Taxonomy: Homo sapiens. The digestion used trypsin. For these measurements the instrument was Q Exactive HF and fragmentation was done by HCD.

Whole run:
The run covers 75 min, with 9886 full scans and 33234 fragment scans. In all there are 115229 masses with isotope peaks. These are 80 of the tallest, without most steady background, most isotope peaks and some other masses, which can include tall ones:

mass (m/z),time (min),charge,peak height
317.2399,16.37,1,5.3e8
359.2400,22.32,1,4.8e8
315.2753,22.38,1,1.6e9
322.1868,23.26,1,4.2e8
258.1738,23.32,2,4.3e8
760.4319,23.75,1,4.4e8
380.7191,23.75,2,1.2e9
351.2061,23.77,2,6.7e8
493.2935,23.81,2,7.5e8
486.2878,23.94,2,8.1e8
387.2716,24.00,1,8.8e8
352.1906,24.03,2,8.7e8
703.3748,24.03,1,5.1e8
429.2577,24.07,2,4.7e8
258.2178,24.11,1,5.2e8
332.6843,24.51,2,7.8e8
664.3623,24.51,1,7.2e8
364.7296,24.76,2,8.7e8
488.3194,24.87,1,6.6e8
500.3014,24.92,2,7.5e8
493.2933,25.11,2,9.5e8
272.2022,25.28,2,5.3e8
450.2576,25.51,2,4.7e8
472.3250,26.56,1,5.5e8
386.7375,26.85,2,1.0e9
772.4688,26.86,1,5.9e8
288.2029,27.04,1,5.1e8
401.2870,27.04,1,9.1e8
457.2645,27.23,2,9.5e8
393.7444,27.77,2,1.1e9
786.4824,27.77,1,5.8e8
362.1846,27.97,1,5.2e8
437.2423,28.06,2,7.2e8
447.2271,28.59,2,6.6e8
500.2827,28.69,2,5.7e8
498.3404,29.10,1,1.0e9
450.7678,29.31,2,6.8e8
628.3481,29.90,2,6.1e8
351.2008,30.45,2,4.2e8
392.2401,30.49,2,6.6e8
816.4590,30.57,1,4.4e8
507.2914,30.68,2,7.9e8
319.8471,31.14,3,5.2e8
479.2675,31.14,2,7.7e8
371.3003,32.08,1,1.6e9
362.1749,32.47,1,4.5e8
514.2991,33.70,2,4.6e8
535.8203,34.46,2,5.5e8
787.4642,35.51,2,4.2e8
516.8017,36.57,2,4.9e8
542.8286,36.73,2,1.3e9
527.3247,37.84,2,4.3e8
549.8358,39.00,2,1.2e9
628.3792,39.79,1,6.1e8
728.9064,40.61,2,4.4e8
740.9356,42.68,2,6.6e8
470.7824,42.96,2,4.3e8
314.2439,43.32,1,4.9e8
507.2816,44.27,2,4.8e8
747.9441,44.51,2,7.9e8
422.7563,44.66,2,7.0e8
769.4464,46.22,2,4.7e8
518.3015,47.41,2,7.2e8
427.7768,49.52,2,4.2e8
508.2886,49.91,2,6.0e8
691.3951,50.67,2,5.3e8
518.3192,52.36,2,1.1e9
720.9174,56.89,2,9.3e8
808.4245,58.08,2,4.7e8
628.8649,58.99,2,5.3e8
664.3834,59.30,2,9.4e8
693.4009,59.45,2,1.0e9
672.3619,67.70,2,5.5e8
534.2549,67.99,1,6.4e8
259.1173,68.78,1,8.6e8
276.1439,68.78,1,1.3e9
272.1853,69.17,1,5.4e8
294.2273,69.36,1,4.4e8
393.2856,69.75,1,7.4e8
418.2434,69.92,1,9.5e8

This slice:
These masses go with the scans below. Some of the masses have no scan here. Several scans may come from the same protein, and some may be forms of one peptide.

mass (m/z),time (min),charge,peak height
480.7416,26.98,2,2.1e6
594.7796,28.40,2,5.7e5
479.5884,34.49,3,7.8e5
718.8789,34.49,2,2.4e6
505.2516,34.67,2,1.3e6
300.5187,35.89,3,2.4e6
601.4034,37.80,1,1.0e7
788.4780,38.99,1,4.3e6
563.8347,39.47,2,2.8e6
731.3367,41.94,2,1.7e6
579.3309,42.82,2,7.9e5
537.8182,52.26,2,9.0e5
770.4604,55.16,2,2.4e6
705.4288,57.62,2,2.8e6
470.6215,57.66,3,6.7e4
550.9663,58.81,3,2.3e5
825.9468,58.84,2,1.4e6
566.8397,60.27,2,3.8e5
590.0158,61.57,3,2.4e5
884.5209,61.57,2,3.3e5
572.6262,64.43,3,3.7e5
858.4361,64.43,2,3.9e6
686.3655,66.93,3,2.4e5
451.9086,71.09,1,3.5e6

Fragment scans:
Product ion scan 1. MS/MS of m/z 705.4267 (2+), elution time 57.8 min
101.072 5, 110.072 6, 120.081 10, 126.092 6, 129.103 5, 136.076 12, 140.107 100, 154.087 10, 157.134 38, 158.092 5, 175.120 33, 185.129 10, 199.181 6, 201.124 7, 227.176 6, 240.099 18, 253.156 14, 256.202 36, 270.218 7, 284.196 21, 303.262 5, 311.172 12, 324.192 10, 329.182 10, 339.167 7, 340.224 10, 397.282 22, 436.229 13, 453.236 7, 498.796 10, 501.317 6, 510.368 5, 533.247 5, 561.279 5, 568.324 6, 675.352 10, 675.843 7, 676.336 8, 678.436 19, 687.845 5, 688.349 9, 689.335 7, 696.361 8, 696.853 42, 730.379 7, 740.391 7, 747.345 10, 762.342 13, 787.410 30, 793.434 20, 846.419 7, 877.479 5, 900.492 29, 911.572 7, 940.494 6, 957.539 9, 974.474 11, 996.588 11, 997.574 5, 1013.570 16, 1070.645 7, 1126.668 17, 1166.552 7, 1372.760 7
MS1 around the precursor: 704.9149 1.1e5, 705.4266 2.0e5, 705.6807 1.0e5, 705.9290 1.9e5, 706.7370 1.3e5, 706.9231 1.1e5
Matched peaks:
175.12: y1
501.32: y5
730.38: y8
787.41: y9
900.49: y10
1013.57: y11
1126.67: y12
284.20: b2
397.28: b3
510.37: b4
158.09: y1-17
157.13: a1
256.20: a2
Peptide: K[+56.0262]VLIIGGGDGGVLR
Estimated confidence: fairly high, 85%
Competing matches: something unlisted (very low, 15%)
Protein: Spermidine synthase (SRM, P19623)

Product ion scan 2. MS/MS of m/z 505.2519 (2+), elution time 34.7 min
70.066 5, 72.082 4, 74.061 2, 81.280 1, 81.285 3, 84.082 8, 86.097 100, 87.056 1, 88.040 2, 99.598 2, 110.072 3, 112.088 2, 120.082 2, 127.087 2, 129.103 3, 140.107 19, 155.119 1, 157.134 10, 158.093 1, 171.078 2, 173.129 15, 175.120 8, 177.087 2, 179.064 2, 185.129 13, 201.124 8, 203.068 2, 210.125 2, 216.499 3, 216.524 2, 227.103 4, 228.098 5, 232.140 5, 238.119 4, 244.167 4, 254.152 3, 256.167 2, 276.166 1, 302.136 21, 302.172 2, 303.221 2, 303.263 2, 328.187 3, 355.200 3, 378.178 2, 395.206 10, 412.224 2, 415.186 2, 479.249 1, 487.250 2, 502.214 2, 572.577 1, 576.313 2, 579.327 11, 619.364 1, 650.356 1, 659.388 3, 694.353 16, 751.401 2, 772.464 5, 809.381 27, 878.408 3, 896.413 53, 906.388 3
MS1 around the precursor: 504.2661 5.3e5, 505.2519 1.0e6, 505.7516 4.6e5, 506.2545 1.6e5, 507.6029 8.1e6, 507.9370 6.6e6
Matched peaks:
175.12: y1
232.14: y2
395.21: y3
579.33: y4
694.35: y5
809.38: y6
896.41: y7
201.12: b2
158.09: y1-17
378.18: y3-17
878.41: y7-18
173.13: a2
203.07: internal SD
415.19: internal DDK[+56.0262]
502.21: internal SDDK[+56.0262]
86.10: Imm-L/I
88.04: Imm-D
112.09: Imm-R-17
Peptide: ISDDK[+56.0262]YGR
Estimated confidence: fairly high, 90%
Protein: Coatomer subunit delta (ARCN1, P48444)

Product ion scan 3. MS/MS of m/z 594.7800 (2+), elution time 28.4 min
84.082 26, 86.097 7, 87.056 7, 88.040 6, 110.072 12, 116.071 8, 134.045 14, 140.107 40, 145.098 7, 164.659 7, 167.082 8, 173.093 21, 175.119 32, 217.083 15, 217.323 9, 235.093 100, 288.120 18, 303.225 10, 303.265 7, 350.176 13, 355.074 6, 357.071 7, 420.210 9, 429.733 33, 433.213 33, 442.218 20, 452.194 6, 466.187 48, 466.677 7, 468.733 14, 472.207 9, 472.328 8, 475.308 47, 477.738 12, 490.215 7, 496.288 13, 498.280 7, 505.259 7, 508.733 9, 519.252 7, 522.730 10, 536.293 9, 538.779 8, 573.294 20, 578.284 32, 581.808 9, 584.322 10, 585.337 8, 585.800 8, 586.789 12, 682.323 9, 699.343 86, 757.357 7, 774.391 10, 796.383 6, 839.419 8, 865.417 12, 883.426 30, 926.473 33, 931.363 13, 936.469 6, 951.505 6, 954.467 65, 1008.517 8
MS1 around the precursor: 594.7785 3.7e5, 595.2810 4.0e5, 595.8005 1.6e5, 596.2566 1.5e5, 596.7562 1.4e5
Matched peaks:
134.05: y1
235.09: y2
490.22: y5
584.32: b4
699.34: b5
350.18: b5^2
883.43: b7
442.22: b7^2
954.47: b8
477.74: b8^2
217.08: y2-18
288.12: y3-18
472.21: y5-18
682.32: b5-17
865.42: b7-18
433.21: b7-18^2
468.73: b8-18^2
519.25: b9-18^2
87.06: a1
926.47: a8
145.10: internal AT-28
173.09: internal AT
88.04: Imm-D
Peptide: NK[+56.0262]REDPSATD
Estimated confidence: fairly high, 85%
Competing matches: something unlisted (very low, 15%)
Protein: SRR1-like protein (SRRD, Q9UH36)

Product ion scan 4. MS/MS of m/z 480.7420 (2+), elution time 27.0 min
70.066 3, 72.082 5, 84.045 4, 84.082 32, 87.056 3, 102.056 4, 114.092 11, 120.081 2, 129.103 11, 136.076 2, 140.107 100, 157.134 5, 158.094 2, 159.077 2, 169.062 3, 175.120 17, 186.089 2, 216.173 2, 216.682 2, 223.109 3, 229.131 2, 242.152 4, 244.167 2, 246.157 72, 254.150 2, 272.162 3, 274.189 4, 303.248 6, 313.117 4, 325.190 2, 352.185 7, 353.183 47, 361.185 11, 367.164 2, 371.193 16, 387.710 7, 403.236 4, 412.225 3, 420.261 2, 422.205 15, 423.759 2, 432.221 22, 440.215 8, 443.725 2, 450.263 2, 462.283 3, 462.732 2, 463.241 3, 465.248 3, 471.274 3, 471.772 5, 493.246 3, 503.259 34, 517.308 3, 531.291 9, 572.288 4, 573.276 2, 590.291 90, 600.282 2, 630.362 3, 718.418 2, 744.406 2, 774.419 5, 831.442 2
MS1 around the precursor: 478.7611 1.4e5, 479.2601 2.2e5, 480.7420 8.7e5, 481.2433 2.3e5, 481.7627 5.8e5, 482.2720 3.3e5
Matched peaks:
175.12: y1
246.16: y2
361.19: y3
432.22: y4
503.26: y5
590.29: y6
774.42: y7
387.71: y7^2
831.44: y8
371.19: b3
158.09: y1-17
229.13: y2-17
169.06: b2-18
353.18: b3-18
440.22: b4-18
102.06: a1
159.08: a2
242.15: internal GK[+56.0262]
244.17: internal K[+56.0262]S-28
254.15: internal K[+56.0262]S-18
272.16: internal K[+56.0262]S
84.05: Imm-E-18
Peptide: EGK[+56.0262]SAADAR
Estimated confidence: fairly high, 90%
Protein: Integrin-linked kinase-associated serine/threonine phosphatase 2C (ILKAP, Q9H0C8)

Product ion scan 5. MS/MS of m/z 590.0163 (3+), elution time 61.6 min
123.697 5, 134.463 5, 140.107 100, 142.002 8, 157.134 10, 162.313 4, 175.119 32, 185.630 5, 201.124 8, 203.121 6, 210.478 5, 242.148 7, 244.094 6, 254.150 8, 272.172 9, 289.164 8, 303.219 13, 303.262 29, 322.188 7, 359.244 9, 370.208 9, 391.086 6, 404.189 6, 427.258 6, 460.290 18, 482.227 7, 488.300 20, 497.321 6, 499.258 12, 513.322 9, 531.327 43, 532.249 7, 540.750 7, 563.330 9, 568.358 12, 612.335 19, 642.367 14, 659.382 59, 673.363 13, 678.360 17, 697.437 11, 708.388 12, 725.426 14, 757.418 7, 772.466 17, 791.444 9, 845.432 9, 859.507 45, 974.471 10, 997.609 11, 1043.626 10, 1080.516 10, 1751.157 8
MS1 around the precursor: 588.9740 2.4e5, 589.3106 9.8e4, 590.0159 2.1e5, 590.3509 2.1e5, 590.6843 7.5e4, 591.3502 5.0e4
Matched peaks:
175.12: y1
359.24: y3
460.29: y4
531.33: y5
659.38: y6
772.47: y7
859.51: y8
1043.63: y9
370.21: b3
499.26: b4
612.34: b5
725.43: b6
513.32: y5-18
642.37: y6-17
482.23: b4-17
708.39: b6-17
201.12: internal SL
427.26: internal K[+56.0262]EL
Peptide: ANK[+56.0262]ELLK[+56.0262]SLQATALR
Estimated confidence: fairly high, 85%
Competing matches: something unlisted (very low, 15%)
Protein: Testis-expressed protein 10 (TEX10, Q9NXF1)

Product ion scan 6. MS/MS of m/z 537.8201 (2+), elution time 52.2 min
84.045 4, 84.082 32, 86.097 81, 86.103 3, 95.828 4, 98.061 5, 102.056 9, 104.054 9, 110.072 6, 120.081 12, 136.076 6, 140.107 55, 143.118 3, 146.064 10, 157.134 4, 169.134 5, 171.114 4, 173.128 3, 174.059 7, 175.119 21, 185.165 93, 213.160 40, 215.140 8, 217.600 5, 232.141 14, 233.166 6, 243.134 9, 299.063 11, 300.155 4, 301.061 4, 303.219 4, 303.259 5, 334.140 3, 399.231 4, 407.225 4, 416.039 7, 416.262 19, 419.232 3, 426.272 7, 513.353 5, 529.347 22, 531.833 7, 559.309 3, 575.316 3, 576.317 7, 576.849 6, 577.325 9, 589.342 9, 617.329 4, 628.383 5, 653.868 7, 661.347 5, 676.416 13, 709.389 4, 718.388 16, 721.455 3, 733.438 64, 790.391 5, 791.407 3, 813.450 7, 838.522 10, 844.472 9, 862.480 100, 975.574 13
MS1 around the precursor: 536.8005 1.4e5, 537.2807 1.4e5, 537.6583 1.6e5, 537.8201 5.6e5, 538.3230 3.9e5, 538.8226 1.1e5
Matched peaks:
175.12: y1
232.14: y2
416.26: y3
529.35: y4
676.42: y5
733.44: y6
862.48: y7
975.57: y8
213.16: b2
844.47: y7-18
185.17: a2
215.14: internal LE-28
243.13: internal LE
300.16: internal LEG
334.14: internal EGF
84.05: Imm-E-18
86.10: Imm-L/I
102.06: Imm-E
120.08: Imm-F
Peptide: VLEGFIK[+56.0262]GR
Estimated confidence: fairly high, 90%
Protein: Protein disulfide isomerase CRELD1 (CRELD1, Q96HD1)

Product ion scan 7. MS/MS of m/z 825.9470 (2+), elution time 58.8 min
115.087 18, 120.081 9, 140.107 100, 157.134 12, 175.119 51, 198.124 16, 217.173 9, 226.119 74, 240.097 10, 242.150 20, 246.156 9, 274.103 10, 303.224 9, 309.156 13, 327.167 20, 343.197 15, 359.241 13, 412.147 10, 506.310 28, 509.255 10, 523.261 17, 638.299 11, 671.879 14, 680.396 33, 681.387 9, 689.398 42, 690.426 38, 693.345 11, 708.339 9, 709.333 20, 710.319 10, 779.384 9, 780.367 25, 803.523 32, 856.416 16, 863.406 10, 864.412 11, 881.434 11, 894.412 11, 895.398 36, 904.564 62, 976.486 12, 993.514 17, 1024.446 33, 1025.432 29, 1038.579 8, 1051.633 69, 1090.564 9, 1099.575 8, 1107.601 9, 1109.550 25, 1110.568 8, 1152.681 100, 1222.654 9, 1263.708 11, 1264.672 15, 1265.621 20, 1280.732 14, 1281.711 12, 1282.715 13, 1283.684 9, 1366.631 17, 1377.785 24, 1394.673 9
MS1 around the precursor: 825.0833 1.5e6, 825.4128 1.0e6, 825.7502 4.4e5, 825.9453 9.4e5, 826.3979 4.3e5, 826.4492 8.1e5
Matched peaks:
175.12: y1
359.24: y2
506.31: y3
690.43: y4
803.52: y5
904.56: y6
1051.63: y7
1152.68: y8
1280.73: y9
1377.79: y10
689.40: y10^2
274.10: b3
1263.71: y9-17
680.40: y10-18^2
309.16: internal PQT-18
327.17: internal PQT
120.08: Imm-F
Peptide: SGEPQTFTLK[+56.0262]FK[+56.0262]R
Estimated confidence: fairly high, 90%
Protein: Integrin beta-1 (ITGB1, P05556)

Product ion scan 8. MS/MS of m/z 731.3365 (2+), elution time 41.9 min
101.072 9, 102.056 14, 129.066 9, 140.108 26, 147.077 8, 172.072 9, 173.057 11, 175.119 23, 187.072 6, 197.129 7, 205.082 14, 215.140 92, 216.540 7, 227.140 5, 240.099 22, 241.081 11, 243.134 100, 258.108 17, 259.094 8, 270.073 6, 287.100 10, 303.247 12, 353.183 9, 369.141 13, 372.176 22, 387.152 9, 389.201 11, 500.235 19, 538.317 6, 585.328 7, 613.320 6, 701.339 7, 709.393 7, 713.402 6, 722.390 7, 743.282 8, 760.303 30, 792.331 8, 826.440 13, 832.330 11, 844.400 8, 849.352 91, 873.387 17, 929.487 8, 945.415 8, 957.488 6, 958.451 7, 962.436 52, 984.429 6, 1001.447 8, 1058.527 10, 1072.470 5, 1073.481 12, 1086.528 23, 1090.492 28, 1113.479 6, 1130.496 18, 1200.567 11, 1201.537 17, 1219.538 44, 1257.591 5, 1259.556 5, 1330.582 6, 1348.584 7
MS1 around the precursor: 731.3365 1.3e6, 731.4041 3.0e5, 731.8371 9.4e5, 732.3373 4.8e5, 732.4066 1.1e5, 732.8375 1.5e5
Matched peaks:
205.08: y2
792.33: y7
849.35: y8
962.44: y9
1090.49: y10
1219.54: y11
1348.58: y12
243.13: b2
372.18: b3
500.24: b4
613.32: b5
826.44: b7
957.49: b8
1086.53: b9
1200.57: b10
1257.59: b11
187.07: y2-18
832.33: y8-17
945.42: y9-17
1201.54: y11-18
1330.58: y12-18
215.14: a2
585.33: a5
929.49: a8
1058.53: a9
172.07: internal NG
173.06: internal GD
240.10: internal EQ-18
241.08: internal EE-18
258.11: internal EQ
259.09: internal EE
287.10: internal NGD
369.14: internal EEQ-18
387.15: internal EEQ
101.07: Imm-Q
102.06: Imm-E
Peptide: LEEQLGRMENGDA
Estimated confidence: high, 99%
Protein: Coronin-1B (CORO1B, Q9BR76)

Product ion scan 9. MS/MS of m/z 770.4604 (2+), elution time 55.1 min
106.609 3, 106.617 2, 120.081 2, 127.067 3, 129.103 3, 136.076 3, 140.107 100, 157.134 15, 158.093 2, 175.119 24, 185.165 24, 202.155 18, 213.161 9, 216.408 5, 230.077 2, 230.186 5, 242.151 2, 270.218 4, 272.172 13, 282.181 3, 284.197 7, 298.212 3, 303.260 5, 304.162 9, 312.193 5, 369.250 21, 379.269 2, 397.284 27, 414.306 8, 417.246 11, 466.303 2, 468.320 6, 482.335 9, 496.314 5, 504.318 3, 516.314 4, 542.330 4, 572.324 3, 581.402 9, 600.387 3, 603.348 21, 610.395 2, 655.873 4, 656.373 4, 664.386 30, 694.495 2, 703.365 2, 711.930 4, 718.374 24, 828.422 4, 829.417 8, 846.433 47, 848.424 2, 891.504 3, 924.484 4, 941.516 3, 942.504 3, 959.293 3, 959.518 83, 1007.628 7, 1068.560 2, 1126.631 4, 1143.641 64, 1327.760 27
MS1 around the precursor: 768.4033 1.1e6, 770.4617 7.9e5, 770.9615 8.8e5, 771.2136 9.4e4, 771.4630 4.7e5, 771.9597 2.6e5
Matched peaks:
175.12: y1
304.16: y2
417.25: y3
516.31: y4
603.35: y5
718.37: y6
846.43: y7
959.52: y8
1143.64: y9
572.32: y9^2
1327.76: y10
664.39: y10^2
213.16: b2
397.28: b3
581.40: b4
158.09: y1-17
828.42: y7-18
941.52: y8-18
655.87: y10-17^2
379.27: b3-18
185.17: a2
242.15: internal LQ
270.22: internal K[+56.0262]L-28
284.20: internal VK[+56.0262]
298.21: internal K[+56.0262]L
369.25: internal K[+56.0262]K[+56.0262]
468.32: internal VK[+56.0262]K[+56.0262]
482.34: internal K[+56.0262]K[+56.0262]L
610.40: internal K[+56.0262]K[+56.0262]LQ
656.37: y10-17^2 13C
Peptide: LVK[+56.0262]K[+56.0262]LQDSVLER
Estimated confidence: fairly high, 90%
Protein: Golgi phosphoprotein 3-like (GOLPH3L, Q9H4A5)

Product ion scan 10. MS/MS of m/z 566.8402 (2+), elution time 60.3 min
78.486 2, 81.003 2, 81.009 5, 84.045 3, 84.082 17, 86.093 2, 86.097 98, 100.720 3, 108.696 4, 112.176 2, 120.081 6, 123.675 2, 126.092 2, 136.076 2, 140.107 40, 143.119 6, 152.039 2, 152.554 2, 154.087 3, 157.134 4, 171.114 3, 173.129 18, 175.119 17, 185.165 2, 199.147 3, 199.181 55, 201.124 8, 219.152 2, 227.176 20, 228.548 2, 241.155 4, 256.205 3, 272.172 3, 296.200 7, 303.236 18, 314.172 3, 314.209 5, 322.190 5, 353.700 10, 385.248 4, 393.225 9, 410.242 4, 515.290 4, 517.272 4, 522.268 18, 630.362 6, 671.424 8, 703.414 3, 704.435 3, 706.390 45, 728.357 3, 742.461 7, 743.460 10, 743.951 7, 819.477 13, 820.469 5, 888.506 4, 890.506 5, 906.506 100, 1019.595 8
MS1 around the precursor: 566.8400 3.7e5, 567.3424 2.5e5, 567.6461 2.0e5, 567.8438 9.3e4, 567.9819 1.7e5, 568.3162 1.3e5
Matched peaks:
175.12: y1
322.19: y2
393.23: y3
522.27: y4
706.39: y5
353.70: y5^2
819.48: y6
410.24: y6^2
906.51: y7
1019.60: y8
227.18: b2
314.21: b3
888.51: y7-18
296.20: b3-18
199.18: a2
173.13: internal LS-28
201.12: internal LS
314.17: internal K[+56.0262]E
385.25: internal SIK[+56.0262]
84.05: Imm-E-18
86.10: Imm-L/I
120.08: Imm-F
Peptide: LLSIK[+56.0262]EAFR
Estimated confidence: fairly high, 90%
Protein: Condensin complex subunit 3 (NCAPG, Q9BPX3)

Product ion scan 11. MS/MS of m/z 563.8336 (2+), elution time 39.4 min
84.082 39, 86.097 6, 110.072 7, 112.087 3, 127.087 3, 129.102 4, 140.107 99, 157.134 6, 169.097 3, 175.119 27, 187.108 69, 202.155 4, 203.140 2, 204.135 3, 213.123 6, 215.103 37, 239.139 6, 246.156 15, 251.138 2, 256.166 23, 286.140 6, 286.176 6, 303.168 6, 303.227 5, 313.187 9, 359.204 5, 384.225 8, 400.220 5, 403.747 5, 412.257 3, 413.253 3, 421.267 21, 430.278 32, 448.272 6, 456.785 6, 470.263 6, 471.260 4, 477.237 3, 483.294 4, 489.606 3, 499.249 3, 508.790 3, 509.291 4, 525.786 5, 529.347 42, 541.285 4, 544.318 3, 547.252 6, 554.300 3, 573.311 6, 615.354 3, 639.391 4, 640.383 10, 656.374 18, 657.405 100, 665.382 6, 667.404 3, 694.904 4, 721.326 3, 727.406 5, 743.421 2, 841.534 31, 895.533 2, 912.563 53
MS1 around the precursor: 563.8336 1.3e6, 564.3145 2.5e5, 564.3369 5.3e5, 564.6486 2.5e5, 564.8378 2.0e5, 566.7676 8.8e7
Matched peaks:
175.12: y1
246.16: y2
430.28: y3
529.35: y4
657.41: y5
841.53: y6
421.27: y6^2
912.56: y7
456.79: y7^2
215.10: b2
286.14: b3
470.26: b4
413.25: y3-17
640.38: y5-17
895.53: y7-17
448.27: y7-17^2
187.11: a2
256.17: internal AK[+56.0262]
313.19: internal K[+56.0262]Q
384.23: internal AK[+56.0262]Q
412.26: internal K[+56.0262]QV
483.29: internal VAK[+56.0262]Q
112.09: Imm-R-17
Peptide: DVAK[+56.0262]QVK[+56.0262]AR
Estimated confidence: fairly high, 90%
Protein: Uroporphyrinogen decarboxylase (UROD, P06132)

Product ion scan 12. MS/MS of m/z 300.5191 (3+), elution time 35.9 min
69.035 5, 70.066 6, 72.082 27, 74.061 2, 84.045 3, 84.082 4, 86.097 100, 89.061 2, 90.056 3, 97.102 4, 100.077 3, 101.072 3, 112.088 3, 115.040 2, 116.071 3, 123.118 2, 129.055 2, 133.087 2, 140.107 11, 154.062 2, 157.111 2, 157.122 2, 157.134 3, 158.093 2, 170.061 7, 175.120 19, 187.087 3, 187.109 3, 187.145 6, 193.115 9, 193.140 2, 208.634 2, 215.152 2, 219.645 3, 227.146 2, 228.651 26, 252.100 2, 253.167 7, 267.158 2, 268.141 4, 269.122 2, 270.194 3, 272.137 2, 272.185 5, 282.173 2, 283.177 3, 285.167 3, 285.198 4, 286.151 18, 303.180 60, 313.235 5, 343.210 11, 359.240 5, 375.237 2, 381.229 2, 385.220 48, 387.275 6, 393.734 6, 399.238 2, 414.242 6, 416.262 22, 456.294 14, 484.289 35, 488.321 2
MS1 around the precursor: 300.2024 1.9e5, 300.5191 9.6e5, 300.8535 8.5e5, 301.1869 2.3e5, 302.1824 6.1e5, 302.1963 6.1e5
Matched peaks:
175.12: y1
303.18: y2
416.26: y3
208.63: y3^2
393.73: y6^2
270.19: b2
385.22: b3
193.12: b3^2
484.29: b4
158.09: y1-17
285.17: y2-18
286.15: y2-17
399.24: y3-17
253.17: b2-17
456.29: a4
272.14: internal RD
72.08: Imm-V
84.05: Imm-Q-17
86.10: Imm-L/I
101.07: Imm-Q
112.09: Imm-R-17
Peptide: LRDVLQR
Estimated confidence: high, 99%
Protein: Zinc finger CCCH-type antiviral protein 1-like (ZC3HAV1L, Q96H79)

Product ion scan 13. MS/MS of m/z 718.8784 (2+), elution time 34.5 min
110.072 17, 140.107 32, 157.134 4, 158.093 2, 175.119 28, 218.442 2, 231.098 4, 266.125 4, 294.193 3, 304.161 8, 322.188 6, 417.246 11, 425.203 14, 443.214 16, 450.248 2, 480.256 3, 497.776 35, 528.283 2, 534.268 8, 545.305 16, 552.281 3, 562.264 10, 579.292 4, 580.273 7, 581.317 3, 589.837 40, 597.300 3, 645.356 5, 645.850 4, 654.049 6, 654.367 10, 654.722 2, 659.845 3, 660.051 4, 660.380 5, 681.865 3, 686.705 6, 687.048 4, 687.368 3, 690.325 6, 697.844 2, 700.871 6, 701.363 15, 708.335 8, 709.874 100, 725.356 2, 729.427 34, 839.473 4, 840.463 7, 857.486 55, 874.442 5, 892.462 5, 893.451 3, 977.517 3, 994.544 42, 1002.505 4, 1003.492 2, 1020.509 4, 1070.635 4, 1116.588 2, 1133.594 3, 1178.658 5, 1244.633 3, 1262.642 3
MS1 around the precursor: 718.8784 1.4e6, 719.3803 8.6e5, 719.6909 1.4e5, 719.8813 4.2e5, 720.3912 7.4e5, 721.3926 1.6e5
Matched peaks:
175.12: y1
304.16: y2
417.25: y3
545.31: y4
729.43: y5
857.49: y6
994.54: y7
497.78: y7^2
1178.66: y8
589.84: y8^2
443.21: b3
580.27: b4
708.34: b5
892.46: b6
1020.51: b7
1133.59: b8
1262.64: b9
158.09: y1-17
528.28: y4-17
839.47: y6-18
840.46: y6-17
977.52: y7-17
645.36: y9-18^2
645.85: y9-17^2
425.20: b3-18
562.26: b4-18
690.33: b5-18
874.44: b6-18
1002.51: b7-18
1003.49: b7-17
1244.63: b9-18
231.10: a2
552.28: a4
709.87: precursor-18^2
266.13: internal HQ
294.19: internal K[+56.0262]H-28
322.19: internal K[+56.0262]H
450.25: internal K[+56.0262]HQ
579.29: internal EK[+56.0262]HQ
110.07: Imm-H
Peptide: EEK[+56.0262]HQK[+56.0262]QLER
Estimated confidence: fairly high, 90%
Protein: Ezrin (EZR, P15311) (or a close relative)

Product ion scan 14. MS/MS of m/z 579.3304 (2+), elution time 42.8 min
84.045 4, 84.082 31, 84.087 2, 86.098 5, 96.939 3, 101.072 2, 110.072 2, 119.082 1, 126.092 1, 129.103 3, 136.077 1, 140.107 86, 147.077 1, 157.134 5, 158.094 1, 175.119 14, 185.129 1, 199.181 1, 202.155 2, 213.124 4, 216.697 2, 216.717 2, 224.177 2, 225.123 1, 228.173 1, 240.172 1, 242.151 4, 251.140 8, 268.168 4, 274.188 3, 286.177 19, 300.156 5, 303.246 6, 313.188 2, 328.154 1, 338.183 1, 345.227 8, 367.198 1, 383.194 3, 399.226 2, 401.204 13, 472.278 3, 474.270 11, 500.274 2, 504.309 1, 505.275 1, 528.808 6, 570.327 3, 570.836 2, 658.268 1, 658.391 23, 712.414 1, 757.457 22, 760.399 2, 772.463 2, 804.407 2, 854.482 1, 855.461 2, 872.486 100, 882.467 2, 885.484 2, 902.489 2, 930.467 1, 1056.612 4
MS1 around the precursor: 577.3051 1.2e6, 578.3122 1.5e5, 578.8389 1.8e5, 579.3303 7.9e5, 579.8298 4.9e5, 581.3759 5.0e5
Matched peaks:
175.12: y1
274.19: y2
345.23: y3
474.27: y4
658.39: y5
757.46: y6
872.49: y7
1056.61: y8
528.81: y8^2
286.18: b2
401.20: b3
500.27: b4
158.09: y1-17
854.48: y7-18
855.46: y7-17
268.17: b2-18
383.19: b3-18
472.28: a4
570.33: precursor-18^2
300.16: internal K[+56.0262]D
399.23: internal K[+56.0262]DV
84.05: Imm-E-18
Peptide: TK[+56.0262]DVK[+56.0262]EAVR
Estimated confidence: fairly high, 90%
Protein: Condensin complex subunit 3 (NCAPG, Q9BPX3)

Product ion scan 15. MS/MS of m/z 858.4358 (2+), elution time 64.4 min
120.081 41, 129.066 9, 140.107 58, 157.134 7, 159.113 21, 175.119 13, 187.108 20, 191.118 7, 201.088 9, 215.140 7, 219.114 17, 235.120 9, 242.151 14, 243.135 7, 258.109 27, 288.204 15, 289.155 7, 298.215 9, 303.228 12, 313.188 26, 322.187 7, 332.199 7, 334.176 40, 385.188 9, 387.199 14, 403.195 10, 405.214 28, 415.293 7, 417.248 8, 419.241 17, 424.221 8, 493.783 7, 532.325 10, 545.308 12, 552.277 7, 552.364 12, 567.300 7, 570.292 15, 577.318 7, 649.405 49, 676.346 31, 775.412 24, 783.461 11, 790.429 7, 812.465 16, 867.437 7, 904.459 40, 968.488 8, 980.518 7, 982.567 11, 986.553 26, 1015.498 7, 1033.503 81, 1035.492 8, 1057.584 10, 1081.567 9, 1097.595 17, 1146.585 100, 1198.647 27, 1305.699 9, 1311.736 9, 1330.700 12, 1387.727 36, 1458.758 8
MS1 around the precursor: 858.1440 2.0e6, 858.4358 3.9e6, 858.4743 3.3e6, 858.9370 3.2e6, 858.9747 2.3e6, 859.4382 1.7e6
Matched peaks:
175.12: y1
288.20: y2
417.25: y3
545.31: y4
676.35: y5
775.41: y6
904.46: y7
1033.50: y8
1146.59: y9
1330.70: y10
1387.73: y11
1458.76: y12
129.07: b2
258.11: b3
570.29: b6
1015.50: y8-18
552.28: b6-18
313.19: internal AGK[+56.0262]
Peptide: AGEAGK[+56.0262]LEEVMQELR
Estimated confidence: fairly high, 90%
Protein: Coronin-1B (CORO1B, Q9BR76)

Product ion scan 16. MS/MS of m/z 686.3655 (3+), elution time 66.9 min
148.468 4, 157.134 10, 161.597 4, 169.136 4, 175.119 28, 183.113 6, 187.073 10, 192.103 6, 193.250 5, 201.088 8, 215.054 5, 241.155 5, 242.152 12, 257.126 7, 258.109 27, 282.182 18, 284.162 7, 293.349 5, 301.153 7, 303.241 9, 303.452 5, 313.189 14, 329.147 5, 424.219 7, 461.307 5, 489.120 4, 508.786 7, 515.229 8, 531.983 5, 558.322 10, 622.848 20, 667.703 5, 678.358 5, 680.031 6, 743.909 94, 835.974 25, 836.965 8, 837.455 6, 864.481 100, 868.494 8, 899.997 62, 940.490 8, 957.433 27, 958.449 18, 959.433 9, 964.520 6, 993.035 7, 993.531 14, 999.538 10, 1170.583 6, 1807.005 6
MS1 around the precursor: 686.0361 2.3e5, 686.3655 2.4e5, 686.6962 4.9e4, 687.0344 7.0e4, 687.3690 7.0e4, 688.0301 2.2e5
Matched peaks:
175.12: y1
508.79: y8^2
558.32: y9^2
622.85: y10^2
743.91: y12^2
835.97: y13^2
864.48: y14^2
900.00: y15^2
964.52: y16^2
993.04: y17^2
258.11: b3
329.15: b4
868.49: y7-17
999.54: y8-17
678.36: y11-18^2
301.15: a4
680.03: precursor-18^3
187.07: internal GE
201.09: internal EA
242.15: internal GK[+56.0262]
313.19: internal AGK[+56.0262]
993.53: y17^2 13C
Peptide: AGEAGK[+56.0262]LEEVMQELRALR as its M+1 isotope
Estimated confidence: fairly high, 90%
Protein: Coronin-1B (CORO1B, Q9BR76)

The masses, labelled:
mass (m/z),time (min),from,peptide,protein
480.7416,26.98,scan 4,EGK[+56.0262]SAADAR,ILKAP
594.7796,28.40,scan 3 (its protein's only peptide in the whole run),NK[+56.0262]REDPSATD,SRRD (rests on one peptide)
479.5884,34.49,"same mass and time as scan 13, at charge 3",EEK[+56.0262]HQK[+56.0262]QLER,EZR (or a close relative)
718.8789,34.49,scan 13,EEK[+56.0262]HQK[+56.0262]QLER,EZR (or a close relative)
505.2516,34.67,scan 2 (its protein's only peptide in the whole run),ISDDK[+56.0262]YGR,ARCN1 (rests on one peptide)
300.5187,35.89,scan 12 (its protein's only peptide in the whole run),LRDVLQR,ZC3HAV1L (rests on one peptide)
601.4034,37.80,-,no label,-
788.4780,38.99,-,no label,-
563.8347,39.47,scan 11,DVAK[+56.0262]QVK[+56.0262]AR,UROD
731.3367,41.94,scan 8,LEEQLGRMENGDA,CORO1B
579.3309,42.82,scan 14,TK[+56.0262]DVK[+56.0262]EAVR,NCAPG
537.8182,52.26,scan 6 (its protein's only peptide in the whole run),VLEGFIK[+56.0262]GR,CRELD1 (rests on one peptide)
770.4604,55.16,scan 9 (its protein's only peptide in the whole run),LVK[+56.0262]K[+56.0262]LQDSVLER,GOLPH3L (rests on one peptide)
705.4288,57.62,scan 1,K[+56.0262]VLIIGGGDGGVLR,SRM
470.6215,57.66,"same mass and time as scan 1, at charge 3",K[+56.0262]VLIIGGGDGGVLR,SRM
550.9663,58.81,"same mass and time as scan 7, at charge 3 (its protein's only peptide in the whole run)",SGEPQTFTLK[+56.0262]FK[+56.0262]R,ITGB1 (rests on one peptide)
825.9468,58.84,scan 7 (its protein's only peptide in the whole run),SGEPQTFTLK[+56.0262]FK[+56.0262]R,ITGB1 (rests on one peptide)
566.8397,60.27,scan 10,LLSIK[+56.0262]EAFR,NCAPG
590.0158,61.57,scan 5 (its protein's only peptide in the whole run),ANK[+56.0262]ELLK[+56.0262]SLQATALR,TEX10 (rests on one peptide)
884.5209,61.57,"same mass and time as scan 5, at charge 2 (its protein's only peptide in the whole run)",ANK[+56.0262]ELLK[+56.0262]SLQATALR,TEX10 (rests on one peptide)
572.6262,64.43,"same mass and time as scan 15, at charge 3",AGEAGK[+56.0262]LEEVMQELR,CORO1B
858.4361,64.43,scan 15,AGEAGK[+56.0262]LEEVMQELR,CORO1B
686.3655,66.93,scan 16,AGEAGK[+56.0262]LEEVMQELRALR as its M+1 isotope,CORO1B
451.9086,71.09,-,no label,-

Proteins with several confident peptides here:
- Scans 8, 15 and 16: 3 peptides of Coronin-1B (CORO1B, Q9BR76). These scans cover residues 447-464 and 477-489 of its 489 residues.
- Scans 10 and 14: 2 peptides of Condensin complex subunit 3 (NCAPG, Q9BPX3). These scans cover residues 7-15 and 217-225 of its 1015 residues.